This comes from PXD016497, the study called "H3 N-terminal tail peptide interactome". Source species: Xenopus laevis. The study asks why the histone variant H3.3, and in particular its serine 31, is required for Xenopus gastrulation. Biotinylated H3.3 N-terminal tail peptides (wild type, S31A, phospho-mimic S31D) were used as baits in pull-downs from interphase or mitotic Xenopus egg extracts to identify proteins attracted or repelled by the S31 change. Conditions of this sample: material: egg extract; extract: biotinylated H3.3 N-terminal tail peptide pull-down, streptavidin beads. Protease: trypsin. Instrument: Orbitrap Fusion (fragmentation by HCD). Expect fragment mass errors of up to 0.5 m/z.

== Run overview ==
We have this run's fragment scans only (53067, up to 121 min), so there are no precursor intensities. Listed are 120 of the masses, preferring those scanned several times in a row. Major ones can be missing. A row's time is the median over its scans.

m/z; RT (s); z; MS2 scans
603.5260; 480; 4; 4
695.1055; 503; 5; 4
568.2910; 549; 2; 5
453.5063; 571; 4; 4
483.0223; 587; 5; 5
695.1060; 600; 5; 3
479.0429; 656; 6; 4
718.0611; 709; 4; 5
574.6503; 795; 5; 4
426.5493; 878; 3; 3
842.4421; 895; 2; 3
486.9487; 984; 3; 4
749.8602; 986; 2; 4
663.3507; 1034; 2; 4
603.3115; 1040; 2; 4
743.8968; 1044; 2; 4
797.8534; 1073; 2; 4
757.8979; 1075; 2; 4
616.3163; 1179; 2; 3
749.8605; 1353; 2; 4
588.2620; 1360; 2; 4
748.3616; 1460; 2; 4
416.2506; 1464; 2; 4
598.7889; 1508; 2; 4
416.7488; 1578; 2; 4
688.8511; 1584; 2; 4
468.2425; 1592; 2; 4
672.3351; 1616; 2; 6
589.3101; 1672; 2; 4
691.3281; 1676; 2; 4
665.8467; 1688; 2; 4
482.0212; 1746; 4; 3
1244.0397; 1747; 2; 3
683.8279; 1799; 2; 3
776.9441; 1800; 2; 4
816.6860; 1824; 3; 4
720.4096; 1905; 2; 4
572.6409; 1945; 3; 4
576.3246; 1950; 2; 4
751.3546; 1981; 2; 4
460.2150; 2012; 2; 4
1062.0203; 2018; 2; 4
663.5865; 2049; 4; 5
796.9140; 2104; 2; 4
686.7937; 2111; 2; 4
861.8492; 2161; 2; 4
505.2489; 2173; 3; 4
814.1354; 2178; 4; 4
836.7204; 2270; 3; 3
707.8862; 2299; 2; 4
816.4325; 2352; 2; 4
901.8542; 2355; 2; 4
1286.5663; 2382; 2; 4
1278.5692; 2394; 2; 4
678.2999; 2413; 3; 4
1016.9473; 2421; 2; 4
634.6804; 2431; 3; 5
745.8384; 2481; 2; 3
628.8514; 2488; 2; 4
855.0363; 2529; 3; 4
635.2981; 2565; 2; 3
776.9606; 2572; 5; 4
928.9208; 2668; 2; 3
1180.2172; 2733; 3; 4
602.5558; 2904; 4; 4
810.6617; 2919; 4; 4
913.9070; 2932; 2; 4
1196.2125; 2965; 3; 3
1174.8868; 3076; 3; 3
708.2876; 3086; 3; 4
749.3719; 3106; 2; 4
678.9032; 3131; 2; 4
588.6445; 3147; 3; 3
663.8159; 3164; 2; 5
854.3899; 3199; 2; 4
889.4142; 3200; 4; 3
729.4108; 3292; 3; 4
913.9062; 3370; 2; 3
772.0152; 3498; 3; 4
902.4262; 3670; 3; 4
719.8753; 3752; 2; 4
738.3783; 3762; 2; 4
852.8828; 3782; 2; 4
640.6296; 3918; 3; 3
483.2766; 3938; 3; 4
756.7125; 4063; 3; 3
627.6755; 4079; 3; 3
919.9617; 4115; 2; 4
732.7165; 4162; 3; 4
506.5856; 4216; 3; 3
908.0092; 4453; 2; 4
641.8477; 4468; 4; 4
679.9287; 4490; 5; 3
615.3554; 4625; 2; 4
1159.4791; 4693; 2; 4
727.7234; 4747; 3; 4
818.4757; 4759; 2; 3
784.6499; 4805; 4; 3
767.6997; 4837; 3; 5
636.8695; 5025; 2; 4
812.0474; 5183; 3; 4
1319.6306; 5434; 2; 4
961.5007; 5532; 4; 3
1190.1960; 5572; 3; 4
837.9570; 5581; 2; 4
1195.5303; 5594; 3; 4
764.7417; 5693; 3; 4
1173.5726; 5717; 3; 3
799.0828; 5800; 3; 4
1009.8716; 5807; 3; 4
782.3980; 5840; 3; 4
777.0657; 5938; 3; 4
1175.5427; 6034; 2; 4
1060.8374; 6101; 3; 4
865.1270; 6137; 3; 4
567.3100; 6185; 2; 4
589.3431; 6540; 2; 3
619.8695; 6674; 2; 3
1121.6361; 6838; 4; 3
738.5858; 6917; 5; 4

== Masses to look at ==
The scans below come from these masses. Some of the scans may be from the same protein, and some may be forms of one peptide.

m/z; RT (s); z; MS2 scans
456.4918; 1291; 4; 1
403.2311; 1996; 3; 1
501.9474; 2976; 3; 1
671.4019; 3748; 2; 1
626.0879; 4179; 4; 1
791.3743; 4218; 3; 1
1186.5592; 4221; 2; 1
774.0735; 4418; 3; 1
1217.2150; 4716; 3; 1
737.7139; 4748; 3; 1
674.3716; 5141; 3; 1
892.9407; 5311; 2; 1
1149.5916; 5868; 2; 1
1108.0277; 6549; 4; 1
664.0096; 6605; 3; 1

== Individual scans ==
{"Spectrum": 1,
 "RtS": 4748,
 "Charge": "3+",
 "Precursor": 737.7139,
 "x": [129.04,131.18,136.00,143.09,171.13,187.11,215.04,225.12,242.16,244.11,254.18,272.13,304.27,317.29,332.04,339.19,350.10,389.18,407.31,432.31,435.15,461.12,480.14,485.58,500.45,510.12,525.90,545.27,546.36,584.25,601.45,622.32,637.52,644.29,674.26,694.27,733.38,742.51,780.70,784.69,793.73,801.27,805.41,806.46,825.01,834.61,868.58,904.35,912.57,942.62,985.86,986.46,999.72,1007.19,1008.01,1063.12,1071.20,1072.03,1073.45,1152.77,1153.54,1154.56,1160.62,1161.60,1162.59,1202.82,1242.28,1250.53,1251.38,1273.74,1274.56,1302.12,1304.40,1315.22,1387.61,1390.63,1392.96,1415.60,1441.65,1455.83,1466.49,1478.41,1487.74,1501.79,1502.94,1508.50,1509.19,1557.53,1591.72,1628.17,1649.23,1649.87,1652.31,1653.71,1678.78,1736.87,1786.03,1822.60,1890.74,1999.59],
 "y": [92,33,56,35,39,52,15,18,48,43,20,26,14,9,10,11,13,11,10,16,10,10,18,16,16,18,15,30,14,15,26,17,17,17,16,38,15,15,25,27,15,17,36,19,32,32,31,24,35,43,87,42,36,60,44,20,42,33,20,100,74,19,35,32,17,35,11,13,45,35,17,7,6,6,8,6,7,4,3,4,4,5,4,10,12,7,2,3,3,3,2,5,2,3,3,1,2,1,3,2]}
Peak identities:
* 317.29 = y3
* 601.45 = y5
* 480.14 = y8^2
* 1073.45 = y9
* 1160.62 = y10
* 1273.74 = y11
* 637.52 = y11^2
* 694.27 = y12^2
* 1501.79 = y13
* 825.01 = y14^2
* 868.58 = y15^2
* 985.86 = y17^2
* 242.16 = b2
* 389.18 = b3
* 129.04 = y1-H2O
* 742.51 = y13-H2O^2
* 225.12 = b2-NH3
* 545.27 = b5-H2O
* 546.36 = b5-H2O M+1
* 1274.56 = y11 M+1
* 1502.94 = y13 M+1
Sequence: IQFSSFDILSDEEVRQGLK, 99%

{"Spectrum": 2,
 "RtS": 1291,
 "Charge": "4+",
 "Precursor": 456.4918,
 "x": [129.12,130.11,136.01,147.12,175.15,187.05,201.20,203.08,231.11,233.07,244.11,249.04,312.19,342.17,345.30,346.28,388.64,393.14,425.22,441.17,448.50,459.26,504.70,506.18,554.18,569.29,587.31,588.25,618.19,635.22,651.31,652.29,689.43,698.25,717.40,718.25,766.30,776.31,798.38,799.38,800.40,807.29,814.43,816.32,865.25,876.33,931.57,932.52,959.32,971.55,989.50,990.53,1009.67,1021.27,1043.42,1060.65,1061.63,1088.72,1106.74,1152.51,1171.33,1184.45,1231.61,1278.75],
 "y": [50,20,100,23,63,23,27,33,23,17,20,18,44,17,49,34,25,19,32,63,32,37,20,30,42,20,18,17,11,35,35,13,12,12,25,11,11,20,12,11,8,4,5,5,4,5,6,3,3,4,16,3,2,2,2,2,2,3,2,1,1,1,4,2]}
Peak identities:
* 175.15 = y1
* 312.19 = y2
* 441.17 = y3
* 717.40 = y5
* 931.57 = y7
* 233.07 = b4^2
* 1106.74 = b10
* 635.22 = b11^2
* 989.50 = b9-H2O
* 1088.72 = b10-H2O
* 201.20 = a2
* 504.70 = b9^2 or b13^3
* 554.18 = y4 or b10^2
* 798.38 = y13^2 or y6-H2O
* 136.01 = Imm-Y
* 718.25 = y5 M+1
* 932.52 = y7 M+1
Sequence: EVVHKDALDVYIEHR, 99%

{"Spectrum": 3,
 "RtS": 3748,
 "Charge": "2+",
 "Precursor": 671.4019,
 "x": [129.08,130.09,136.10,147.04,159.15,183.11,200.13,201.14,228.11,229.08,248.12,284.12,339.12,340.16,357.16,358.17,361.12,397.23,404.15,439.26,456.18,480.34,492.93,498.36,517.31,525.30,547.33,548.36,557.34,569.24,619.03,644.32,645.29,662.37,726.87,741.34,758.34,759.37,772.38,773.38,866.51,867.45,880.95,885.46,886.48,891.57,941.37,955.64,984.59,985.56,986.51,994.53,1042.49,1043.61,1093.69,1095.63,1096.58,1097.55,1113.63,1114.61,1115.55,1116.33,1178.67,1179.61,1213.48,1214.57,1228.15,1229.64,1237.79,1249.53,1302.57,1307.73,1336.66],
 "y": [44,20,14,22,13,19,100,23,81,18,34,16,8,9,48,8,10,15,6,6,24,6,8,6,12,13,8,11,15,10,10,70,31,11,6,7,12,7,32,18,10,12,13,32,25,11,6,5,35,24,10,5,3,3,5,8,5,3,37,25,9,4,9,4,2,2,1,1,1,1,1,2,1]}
Peak identities:
* 147.04 = y1
* 248.12 = y2
* 361.12 = y3
* 773.38 = y7
* 886.48 = y8
* 1042.49 = y9
* 456.18 = b4
* 569.24 = b5
* 867.45 = b8
* 129.08 = y1-H2O
* 439.26 = b4-NH3
* 1178.67 = b11-NH3
* 662.37 = p-H2O^2
* 1179.61 = b11-NH3 M+1
Sequence: ANNRLAVKNITK, 85%

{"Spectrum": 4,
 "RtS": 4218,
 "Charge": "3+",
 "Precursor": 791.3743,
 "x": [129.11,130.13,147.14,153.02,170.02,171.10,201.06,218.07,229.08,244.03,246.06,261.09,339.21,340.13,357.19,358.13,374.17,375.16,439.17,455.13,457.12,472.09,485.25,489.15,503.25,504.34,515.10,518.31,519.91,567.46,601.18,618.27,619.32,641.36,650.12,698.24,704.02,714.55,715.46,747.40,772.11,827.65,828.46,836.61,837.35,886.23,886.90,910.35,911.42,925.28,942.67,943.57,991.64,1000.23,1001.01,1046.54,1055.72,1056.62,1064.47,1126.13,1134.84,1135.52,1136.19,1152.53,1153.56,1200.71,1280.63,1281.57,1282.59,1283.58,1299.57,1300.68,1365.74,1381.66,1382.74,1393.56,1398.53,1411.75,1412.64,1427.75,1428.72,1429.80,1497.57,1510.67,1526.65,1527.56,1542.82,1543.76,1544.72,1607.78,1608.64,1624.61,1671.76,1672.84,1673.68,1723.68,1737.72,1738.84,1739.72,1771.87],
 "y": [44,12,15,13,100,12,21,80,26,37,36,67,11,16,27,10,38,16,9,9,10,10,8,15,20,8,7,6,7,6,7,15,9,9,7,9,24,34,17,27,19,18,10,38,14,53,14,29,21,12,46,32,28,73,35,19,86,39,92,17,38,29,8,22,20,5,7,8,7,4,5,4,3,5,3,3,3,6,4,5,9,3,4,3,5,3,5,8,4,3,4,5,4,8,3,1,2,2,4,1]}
Peak identities:
* 147.14 = y1
* 261.09 = y2
* 374.17 = y3
* 503.25 = y4
* 618.27 = y5
* 747.40 = y6
* 910.35 = y7
* 519.91 = y8^2
* 1152.53 = y9
* 1280.63 = y10
* 1427.75 = y11
* 714.55 = y11^2
* 1542.82 = y12
* 772.11 = y12^2
* 1671.76 = y13
* 836.61 = y13^2
* 886.23 = y14^2
* 942.67 = y15^2
* 1064.47 = y17^2
* 246.06 = b2
* 489.15 = b4
* 129.11 = y1-H2O
* 357.19 = y3-NH3
* 485.25 = y4-H2O
* 601.18 = y5-NH3
* 1135.52 = y9-NH3
* 229.08 = b2-NH3
* 472.09 = b4-NH3
* 1607.78 = b13-H2O
* 1608.64 = b13-NH3
* 1737.72 = b14-NH3
* 218.07 = a2
* 1000.23 = y16^2 or b16^2
* 504.34 = y4 M+1
* 911.42 = y7 M+1
* 1738.84 = b14-NH3 M+1
Sequence: NMQDLVEDFKNKYEDEINK, 99%

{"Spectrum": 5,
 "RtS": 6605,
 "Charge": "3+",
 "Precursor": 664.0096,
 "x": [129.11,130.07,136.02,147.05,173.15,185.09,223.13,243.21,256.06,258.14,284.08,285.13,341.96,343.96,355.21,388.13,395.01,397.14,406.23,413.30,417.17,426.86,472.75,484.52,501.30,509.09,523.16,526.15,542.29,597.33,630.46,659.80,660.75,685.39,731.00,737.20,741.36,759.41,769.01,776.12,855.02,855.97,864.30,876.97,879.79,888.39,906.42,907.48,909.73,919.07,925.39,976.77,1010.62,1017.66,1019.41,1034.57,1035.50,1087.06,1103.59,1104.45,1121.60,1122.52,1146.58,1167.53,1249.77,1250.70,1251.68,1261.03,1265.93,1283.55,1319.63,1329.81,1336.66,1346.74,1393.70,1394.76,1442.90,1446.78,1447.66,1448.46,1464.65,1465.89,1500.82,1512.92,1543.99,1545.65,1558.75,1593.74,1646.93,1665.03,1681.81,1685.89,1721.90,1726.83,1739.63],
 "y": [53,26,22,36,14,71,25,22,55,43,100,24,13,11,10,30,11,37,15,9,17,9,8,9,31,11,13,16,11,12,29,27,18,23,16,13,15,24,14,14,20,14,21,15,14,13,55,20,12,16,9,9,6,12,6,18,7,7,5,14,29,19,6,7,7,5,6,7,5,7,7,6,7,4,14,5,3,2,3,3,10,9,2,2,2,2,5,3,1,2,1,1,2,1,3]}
Peak identities:
* 147.05 = y1
* 388.13 = y3
* 501.30 = y4
* 630.46 = y5
* 759.41 = y6
* 906.42 = y7
* 1034.57 = y8
* 1121.60 = y9
* 1249.77 = y10
* 1336.66 = y11
* 1393.70 = y12
* 1464.65 = y13
* 1593.74 = y14
* 185.09 = b2
* 284.08 = b3
* 397.14 = b4
* 526.15 = b5
* 597.33 = b6
* 741.36 = b8
* 129.11 = y1-H2O
* 258.14 = y2-NH3
* 888.39 = y7-H2O
* 1103.59 = y9-H2O
* 1319.63 = y11-NH3
* 659.80 = y11-H2O^2
* 1447.66 = y13-NH3
* 256.06 = a3
* 907.48 = y7 M+1
* 1035.50 = y8 M+1
* 1122.52 = y9 M+1
* 1250.70 = y10 M+1
* 1394.76 = y12 M+1
* 1448.46 = y13-NH3 M+1
Sequence: [Acetyl]-AAVLEAGSQSQFEELLQK, 99%

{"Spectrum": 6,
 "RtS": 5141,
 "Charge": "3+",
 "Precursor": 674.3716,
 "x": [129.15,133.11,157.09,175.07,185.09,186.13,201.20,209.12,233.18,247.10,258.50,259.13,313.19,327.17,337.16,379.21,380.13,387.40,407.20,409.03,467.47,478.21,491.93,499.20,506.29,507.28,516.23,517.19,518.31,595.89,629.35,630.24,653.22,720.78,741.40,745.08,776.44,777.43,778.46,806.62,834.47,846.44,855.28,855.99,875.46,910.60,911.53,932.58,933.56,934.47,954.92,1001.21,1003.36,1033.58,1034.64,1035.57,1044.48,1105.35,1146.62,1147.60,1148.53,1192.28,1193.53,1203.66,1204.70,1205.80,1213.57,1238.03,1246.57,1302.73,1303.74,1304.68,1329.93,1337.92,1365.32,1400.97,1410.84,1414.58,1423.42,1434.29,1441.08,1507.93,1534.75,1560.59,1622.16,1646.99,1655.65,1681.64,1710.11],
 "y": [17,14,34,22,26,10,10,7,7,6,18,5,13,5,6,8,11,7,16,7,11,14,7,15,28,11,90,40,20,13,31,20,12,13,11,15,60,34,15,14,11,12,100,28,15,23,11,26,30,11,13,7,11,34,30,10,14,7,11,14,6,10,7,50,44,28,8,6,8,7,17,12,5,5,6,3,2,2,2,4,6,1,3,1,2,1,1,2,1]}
Peak identities:
* 175.07 = y1
* 516.23 = y4
* 259.13 = y4^2
* 629.35 = y5
* 776.44 = y6
* 932.58 = y8
* 1033.58 = y9
* 1203.66 = y11
* 1302.73 = y12
* 720.78 = y13^2
* 806.62 = y15^2
* 855.28 = y16^2
* 954.92 = y18^2
* 185.09 = b2
* 313.19 = b3
* 499.20 = y4-NH3
* 157.09 = a2 or y1-H2O
* 846.44 = y16-NH3^2 or y16-H2O^2
* 875.46 = y7 or b9
* 1146.62 = y10 or b12
* 517.19 = y4 M+1
* 777.43 = y6 M+1
* 1204.70 = y11 M+1
Sequence: LAQPGDHVGITGVFLPMLR, 99%

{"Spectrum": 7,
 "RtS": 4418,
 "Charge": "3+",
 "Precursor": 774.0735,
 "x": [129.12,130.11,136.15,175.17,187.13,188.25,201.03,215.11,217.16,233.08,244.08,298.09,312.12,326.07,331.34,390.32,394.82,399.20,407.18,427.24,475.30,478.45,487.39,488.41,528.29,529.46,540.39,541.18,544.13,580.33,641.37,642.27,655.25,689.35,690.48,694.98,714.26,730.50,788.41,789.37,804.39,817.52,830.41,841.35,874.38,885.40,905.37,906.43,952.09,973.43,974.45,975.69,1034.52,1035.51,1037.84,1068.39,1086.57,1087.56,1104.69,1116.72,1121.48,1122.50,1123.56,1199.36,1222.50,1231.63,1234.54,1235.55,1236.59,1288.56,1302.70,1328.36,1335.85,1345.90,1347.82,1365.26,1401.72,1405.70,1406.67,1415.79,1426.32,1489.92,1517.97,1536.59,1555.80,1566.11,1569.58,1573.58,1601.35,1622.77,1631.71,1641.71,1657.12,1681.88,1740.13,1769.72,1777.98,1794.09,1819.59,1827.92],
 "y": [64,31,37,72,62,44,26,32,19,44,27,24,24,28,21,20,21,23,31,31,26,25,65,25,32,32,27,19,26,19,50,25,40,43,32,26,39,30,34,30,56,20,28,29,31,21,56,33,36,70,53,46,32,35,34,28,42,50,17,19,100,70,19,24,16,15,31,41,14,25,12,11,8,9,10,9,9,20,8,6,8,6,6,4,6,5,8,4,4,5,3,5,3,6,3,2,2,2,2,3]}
Peak identities:
* 175.17 = y1
* 312.12 = y2
* 399.20 = y3
* 528.29 = y4
* 641.37 = y5
* 804.39 = y6
* 905.37 = y7
* 1034.52 = y8
* 1121.48 = y9
* 1234.54 = y10
* 1631.71 = y14
* 689.35 = b6
* 788.41 = b7
* 394.82 = b7^2
* 973.43 = b9
* 487.39 = b9^2
* 1086.57 = b10
* 544.13 = b10^2
* 1415.79 = b13
* 136.15 = Imm-Y
* 642.27 = y5 M+1
* 906.43 = y7 M+1
* 974.45 = b9 M+1
* 1122.50 = y9 M+1
Sequence: TGFRQVVQGLLSETYLESHR, 99%

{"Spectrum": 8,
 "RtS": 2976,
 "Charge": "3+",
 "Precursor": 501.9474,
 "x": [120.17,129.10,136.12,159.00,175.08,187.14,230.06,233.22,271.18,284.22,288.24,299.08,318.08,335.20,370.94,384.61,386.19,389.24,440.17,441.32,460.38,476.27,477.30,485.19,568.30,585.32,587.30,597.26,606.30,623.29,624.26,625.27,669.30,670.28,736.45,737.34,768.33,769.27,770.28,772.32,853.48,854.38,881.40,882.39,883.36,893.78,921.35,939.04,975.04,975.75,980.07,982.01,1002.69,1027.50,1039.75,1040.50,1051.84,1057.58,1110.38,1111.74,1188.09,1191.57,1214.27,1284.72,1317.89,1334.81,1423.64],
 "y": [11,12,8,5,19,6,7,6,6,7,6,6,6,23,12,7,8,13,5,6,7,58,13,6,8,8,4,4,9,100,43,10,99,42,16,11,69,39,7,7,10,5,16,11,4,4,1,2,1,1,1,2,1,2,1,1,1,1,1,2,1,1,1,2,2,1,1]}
Peak identities:
* 175.08 = y1
* 288.24 = y2
* 389.24 = y3
* 476.27 = y4
* 623.29 = y5
* 736.45 = y6
* 230.06 = b2
* 386.19 = b3
* 669.30 = b6
* 335.20 = b6^2
* 768.33 = b7
* 384.61 = b7^2
* 881.40 = b8
* 441.32 = b8^2
* 271.18 = y2-NH3
* 606.30 = y5-NH3
* 853.48 = a8
* 120.17 = Imm-F
* 477.30 = y4 M+1
* 624.26 = y5 M+1
* 670.28 = b6 M+1
* 769.27 = b7 M+1
* 882.39 = b8 M+1
Sequence: TQRPADVIFSTIR, 99%

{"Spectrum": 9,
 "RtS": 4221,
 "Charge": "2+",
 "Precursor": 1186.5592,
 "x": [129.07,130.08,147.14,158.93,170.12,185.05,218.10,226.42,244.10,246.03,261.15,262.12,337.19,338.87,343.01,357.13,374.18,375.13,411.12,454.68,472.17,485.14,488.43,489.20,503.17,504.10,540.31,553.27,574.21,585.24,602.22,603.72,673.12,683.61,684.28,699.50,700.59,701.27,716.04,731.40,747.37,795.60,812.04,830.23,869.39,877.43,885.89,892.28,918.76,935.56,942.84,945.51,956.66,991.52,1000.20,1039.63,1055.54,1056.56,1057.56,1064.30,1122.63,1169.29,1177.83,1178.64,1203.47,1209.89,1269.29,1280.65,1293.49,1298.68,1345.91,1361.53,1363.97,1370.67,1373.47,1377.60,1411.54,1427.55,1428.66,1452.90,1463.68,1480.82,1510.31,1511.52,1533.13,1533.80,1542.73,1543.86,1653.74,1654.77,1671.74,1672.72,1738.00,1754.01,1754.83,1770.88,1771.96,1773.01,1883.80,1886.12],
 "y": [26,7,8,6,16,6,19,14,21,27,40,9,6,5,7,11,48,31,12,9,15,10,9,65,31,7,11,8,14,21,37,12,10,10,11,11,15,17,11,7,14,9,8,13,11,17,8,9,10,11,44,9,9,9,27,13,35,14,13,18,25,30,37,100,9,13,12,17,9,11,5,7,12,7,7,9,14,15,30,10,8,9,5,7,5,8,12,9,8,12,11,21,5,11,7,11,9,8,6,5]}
The same neutral mass as scan 4, in a different charge state and at about the same time. The peaks in common include scan 4's y4, y6, y10, y11, y12, y13, y14^2 and y15^2.
Peak identities:
* 147.14 = y1
* 261.15 = y2
* 374.18 = y3
* 503.17 = y4
* 747.37 = y6
* 1280.65 = y10
* 1427.55 = y11
* 1542.73 = y12
* 1671.74 = y13
* 1770.88 = y14
* 885.89 = y14^2
* 1883.80 = y15
* 942.84 = y15^2
* 246.03 = b2
* 489.20 = b4
* 602.22 = b5
* 701.27 = b6
* 830.23 = b7
* 945.51 = b8
* 935.56 = b15^2
* 129.07 = y1-H2O
* 244.10 = y2-NH3
* 892.28 = y7-H2O
* 1653.74 = y13-H2O
* 1654.77 = y13-NH3
* 357.13 = b3-NH3
* 472.17 = b4-NH3
* 585.24 = b5-NH3
* 684.28 = b6-NH3
* 1203.47 = b10-NH3
* 218.10 = a2
* 574.21 = a5
* 1000.20 = y16^2 or b16^2
* 1177.83 = p-H2O^2
* 504.10 = y4 M+1
* 1543.86 = y12 M+1
* 1771.96 = y14 M+1
Sequence: NMQDLVEDFKNKYEDEINK, 99%

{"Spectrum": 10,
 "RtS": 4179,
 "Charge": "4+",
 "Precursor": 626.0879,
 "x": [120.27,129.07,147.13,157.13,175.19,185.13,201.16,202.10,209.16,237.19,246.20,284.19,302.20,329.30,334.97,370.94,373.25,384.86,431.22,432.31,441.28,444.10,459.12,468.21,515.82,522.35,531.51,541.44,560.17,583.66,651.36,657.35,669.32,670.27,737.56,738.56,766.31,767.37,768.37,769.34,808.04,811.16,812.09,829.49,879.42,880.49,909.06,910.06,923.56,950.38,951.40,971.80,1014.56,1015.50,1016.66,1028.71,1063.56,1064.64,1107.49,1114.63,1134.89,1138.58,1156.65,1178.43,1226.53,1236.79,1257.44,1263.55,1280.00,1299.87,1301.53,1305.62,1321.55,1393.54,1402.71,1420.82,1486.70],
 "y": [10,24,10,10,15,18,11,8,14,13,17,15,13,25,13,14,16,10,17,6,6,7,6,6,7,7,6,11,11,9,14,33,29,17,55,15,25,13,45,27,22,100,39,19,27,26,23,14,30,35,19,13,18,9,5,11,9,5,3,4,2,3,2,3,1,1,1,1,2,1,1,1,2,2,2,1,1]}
Compared with scan 8, the neutral mass is about 997.50 Da heavier. Recurring here: scan 8's b6, b7, b7^2, b8^2 and y1.
Peak identities:
* 175.19 = y1
* 246.20 = y2
* 431.22 = y4
* 560.17 = y5
* 657.35 = y6
* 329.30 = y6^2
* 444.10 = y8^2
* 737.56 = y13^2
* 811.16 = y14^2
* 669.32 = b6
* 768.37 = b7
* 384.86 = b7^2
* 441.28 = b8^2
* 808.04 = b14^2
* 971.80 = b17^2
* 157.13 = y1-H2O
* 651.36 = b6-H2O
* 432.31 = y4 M+1
* 769.34 = b7 M+1
Sequence: TQRPADVIFSTIREMVPEKGAR, 99%

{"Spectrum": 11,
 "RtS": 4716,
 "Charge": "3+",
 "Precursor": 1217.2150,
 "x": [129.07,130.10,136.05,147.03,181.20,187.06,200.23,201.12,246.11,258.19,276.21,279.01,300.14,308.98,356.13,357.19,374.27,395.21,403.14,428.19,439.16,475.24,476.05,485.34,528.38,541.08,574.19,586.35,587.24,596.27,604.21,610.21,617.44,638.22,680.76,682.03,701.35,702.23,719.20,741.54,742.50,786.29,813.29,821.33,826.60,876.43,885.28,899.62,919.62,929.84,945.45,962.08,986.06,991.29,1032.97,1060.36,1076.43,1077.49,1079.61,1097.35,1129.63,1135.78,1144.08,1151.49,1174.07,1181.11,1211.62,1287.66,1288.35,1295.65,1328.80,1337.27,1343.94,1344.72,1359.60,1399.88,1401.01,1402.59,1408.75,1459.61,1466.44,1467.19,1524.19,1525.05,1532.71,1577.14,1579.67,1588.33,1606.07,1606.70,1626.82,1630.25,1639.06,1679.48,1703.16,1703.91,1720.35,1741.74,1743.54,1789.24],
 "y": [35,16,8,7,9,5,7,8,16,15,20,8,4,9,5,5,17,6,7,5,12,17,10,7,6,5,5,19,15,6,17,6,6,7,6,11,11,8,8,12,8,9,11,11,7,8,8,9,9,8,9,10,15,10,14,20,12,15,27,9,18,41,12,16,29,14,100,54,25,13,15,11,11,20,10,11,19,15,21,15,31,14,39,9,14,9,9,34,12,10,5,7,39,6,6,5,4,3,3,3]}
Peak identities:
* 147.03 = y1
* 276.21 = y2
* 439.16 = y3
* 586.35 = y4
* 701.35 = y5
* 1060.36 = y8
* 1079.61 = y17^2
* 1144.08 = y18^2
* 1287.66 = y21^2
* 1408.75 = y23^2
* 1466.44 = y24^2
* 1588.33 = y26^2
* 1639.06 = y27^2
* 1135.78 = y28^3
* 246.11 = b2
* 374.27 = b3
* 475.24 = b4
* 604.21 = b5
* 719.20 = b6
* 1076.43 = b9
* 1097.35 = b19^2
* 1295.65 = b22^2
* 1532.71 = b26^2
* 1606.70 = b27^2
* 129.07 = y1-H2O
* 258.19 = y2-H2O
* 813.29 = y6-NH3
* 1399.88 = y23-H2O^2
* 356.13 = b3-H2O
* 357.19 = b3-NH3
* 945.45 = b8-H2O
* 1337.27 = b23-H2O^2
* 1211.62 = p-H2O^3
* 136.05 = Imm-Y
Sequence: MNKTEDDELGTEELSEEELRQITEEDFYEK, 99%

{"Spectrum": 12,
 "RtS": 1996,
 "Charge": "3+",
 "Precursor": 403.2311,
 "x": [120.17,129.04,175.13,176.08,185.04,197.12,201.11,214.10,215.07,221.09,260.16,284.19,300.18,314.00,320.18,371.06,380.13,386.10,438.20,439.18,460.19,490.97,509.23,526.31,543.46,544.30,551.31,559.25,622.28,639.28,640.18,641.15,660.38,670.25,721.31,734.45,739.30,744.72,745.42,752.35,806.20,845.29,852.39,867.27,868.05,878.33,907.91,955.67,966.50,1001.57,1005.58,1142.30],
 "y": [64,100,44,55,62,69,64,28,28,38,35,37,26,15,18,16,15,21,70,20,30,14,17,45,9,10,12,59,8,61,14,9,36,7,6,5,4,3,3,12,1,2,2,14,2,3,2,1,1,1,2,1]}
Peak identities:
* 284.19 = y2
* 526.31 = y4
* 639.28 = y5
* 320.18 = y5^2
* 752.35 = y6
* 867.27 = y7
* 966.50 = y8
* 129.04 = y1-H2O
* 509.23 = y4-NH3
* 622.28 = y5-NH3
* 438.20 = b4-H2O
* 551.31 = b5-H2O
* 214.10 = a2 or y5^3
* 439.18 = b4-H2O M+1
* 640.18 = y5 M+1
Sequence: QIVDILNQHK, 99%

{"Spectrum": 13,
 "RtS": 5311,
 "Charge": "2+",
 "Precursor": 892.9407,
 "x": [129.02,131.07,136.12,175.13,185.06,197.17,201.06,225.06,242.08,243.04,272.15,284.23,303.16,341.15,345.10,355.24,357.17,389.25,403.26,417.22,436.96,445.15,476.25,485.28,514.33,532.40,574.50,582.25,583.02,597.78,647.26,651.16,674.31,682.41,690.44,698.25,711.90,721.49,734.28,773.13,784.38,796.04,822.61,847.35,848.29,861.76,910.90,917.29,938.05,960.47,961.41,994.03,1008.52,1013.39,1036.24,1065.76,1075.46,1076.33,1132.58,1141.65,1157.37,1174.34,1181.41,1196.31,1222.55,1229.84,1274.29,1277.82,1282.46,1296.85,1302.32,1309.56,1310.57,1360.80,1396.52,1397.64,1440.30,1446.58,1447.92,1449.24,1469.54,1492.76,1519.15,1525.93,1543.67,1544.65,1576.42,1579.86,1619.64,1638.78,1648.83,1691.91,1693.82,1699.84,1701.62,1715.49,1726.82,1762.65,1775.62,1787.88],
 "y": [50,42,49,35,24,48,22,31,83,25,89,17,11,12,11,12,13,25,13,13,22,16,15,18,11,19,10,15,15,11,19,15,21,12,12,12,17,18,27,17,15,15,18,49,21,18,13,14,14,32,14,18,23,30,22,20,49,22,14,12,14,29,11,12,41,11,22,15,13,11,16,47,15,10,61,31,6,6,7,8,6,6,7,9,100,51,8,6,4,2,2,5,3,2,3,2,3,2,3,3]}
Compared with scan 1, this peptide measures about 426.25 Da lighter. The peaks in common include scan 1's b2 and b3. Shifted by that mass: that scan's y5 to 175.13 (y1 here), y9 to 647.26 (y5 here), y10 to 734.28 (y6 here), y11 to 847.35 (y7 here), y13 to 1075.46 (y9 here).
Peak identities:
* 175.13 = y1
* 403.26 = y3
* 647.26 = y5
* 734.28 = y6
* 847.35 = y7
* 960.47 = y8
* 1075.46 = y9
* 1222.55 = y10
* 1309.56 = y11
* 1396.52 = y12
* 1543.67 = y13
* 242.08 = b2
* 389.25 = b3
* 476.25 = b4
* 225.06 = b2-NH3
* 848.29 = y7 M+1
* 961.41 = y8 M+1
* 1076.33 = y9 M+1
* 1310.57 = y11 M+1
* 1397.64 = y12 M+1
* 1544.65 = y13 M+1
Sequence: IQFSSFDILSDEEVR, 99%

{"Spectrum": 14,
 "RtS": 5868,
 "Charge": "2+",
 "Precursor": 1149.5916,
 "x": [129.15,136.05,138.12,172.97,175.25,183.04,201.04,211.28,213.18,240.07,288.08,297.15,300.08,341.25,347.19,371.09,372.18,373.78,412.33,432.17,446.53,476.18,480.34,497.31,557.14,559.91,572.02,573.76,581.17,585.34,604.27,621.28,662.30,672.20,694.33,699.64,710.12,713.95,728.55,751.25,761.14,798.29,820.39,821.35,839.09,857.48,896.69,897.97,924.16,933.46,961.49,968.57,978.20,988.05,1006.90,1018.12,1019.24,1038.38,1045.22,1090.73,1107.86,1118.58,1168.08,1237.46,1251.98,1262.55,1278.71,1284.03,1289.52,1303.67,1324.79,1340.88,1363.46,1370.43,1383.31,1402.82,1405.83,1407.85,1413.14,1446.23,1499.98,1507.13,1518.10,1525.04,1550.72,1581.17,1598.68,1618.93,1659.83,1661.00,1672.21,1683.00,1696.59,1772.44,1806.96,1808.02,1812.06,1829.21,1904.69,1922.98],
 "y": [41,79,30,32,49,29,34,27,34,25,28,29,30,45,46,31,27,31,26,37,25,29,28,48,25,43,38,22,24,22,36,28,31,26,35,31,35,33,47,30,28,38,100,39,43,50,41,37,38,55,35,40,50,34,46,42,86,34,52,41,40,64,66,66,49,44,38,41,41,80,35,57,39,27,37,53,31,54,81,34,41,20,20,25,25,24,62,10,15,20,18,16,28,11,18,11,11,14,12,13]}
Peak identities:
* 432.17 = y3
* 820.39 = y6
* 933.46 = y7
* 1303.67 = y10
* 1402.82 = y11
* 1659.83 = y14
* 1806.96 = y15
* 621.28 = b5-H2O
* 821.35 = y6 M+1
* 1808.02 = y15 M+1
Sequence: YTNLFADAVQELLPQYKER, 90%

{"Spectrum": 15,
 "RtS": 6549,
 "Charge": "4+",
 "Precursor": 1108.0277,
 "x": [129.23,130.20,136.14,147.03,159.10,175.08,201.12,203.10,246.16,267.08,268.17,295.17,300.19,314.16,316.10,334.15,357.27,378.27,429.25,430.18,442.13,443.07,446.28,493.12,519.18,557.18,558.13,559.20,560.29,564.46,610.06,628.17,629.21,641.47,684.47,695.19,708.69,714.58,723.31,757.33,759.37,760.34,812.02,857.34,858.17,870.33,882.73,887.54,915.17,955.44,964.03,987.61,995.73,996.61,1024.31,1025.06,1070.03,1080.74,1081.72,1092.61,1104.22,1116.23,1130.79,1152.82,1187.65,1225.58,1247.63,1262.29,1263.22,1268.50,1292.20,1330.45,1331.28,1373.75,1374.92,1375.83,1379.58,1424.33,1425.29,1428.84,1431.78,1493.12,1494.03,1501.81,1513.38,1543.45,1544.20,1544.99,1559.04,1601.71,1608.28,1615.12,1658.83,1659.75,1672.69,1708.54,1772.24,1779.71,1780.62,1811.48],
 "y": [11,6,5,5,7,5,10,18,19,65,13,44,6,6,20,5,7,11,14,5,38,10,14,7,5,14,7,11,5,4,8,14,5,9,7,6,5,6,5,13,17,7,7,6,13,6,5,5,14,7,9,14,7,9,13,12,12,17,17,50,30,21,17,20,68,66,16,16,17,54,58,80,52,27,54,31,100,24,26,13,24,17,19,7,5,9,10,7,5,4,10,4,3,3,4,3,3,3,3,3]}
Peak identities:
* 147.03 = y1
* 246.16 = y2
* 446.28 = y4
* 559.20 = y5
* 759.37 = y7
* 987.61 = y9
* 915.17 = y16^2
* 1024.31 = y18^2
* 1080.74 = y19^2
* 1374.92 = y25^2
* 1424.33 = y26^2
* 1493.12 = y27^2
* 995.73 = y27^3
* 1543.45 = y28^2
* 1672.69 = y30^2
* 1187.65 = y32^3
* 295.17 = b2
* 442.13 = b3
* 557.18 = b4
* 628.17 = b5
* 757.33 = b6
* 870.33 = b7
* 129.23 = y1-H2O
* 357.27 = y3-H2O
* 429.25 = y4-NH3
* 267.08 = a2
* 430.18 = y4-NH3 M+1
* 443.07 = b3 M+1
* 560.29 = y5 M+1
* 629.21 = b5 M+1
* 760.34 = y7 M+1
Sequence: M[Oxidation]FFDAELSQMQTHVSDTSVVLSMDNNRNLDLDSIIAEVK, 99%

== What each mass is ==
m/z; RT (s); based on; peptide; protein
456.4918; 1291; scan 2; EVVHKDALDVYIEHR; mcm7-b (or a close relative)
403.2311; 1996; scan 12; QIVDILNQHK; LOC495269 protein (Q5XGR5)
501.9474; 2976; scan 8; TQRPADVIFSTIR; mcm7-b (or a close relative)
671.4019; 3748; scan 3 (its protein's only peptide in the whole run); ANNRLAVKNITK; tdrd15.L (rests on one peptide)
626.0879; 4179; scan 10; TQRPADVIFSTIREMVPEKGAR; mcm7-b (or a close relative)
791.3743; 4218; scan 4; NMQDLVEDFKNKYEDEINK; KRT5 of Homo sapiens (or a close relative), a contaminant
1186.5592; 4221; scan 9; NMQDLVEDFKNKYEDEINK; KRT5 of Homo sapiens (or a close relative), a contaminant
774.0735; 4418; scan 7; TGFRQVVQGLLSETYLESHR; mcm7-b
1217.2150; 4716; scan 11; MNKTEDDELGTEELSEEELRQITEEDFYEK; mcm7-b
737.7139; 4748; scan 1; IQFSSFDILSDEEVRQGLK; LOC495269 protein (Q5XGR5)
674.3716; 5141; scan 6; LAQPGDHVGITGVFLPMLR; mcm7-b (or a close relative)
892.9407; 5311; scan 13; IQFSSFDILSDEEVR; LOC495269 protein (Q5XGR5)
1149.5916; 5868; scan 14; YTNLFADAVQELLPQYKER; mcm7-b (or a close relative)
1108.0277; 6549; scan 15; M[Oxidation]FFDAELSQMQTHVSDTSVVLSMDNNRNLDLDSIIAEVK; KRT5 of Homo sapiens (or a close relative), a contaminant
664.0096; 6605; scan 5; [Acetyl]-AAVLEAGSQSQFEELLQK; a variant or close relative of LOC495269 protein (Q5XGR5)

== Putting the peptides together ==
- Scans 1, 5, 12 and 13: 4 peptides of LOC495269 protein (LOC495269, Q5XGR5) or of its close relatives.
- Scans 2, 6, 7, 8, 10, 11 and 14: 7 peptides of DNA replication licensing factor mcm7-B (mcm7-b, Q7ZXB1). These scans cover residues 72-105, 263-301, 305-334 and 653-674 of its 720 residues. 5 of the peptides could also come from a close relative.
- Scans 4, 9 and 15: 2 peptides of Keratin, type II cytoskeletal 5 (KRT5, P13647, Homo sapiens), a common contaminant. These scans cover residues 246-264 and 305-343 of its 590 residues.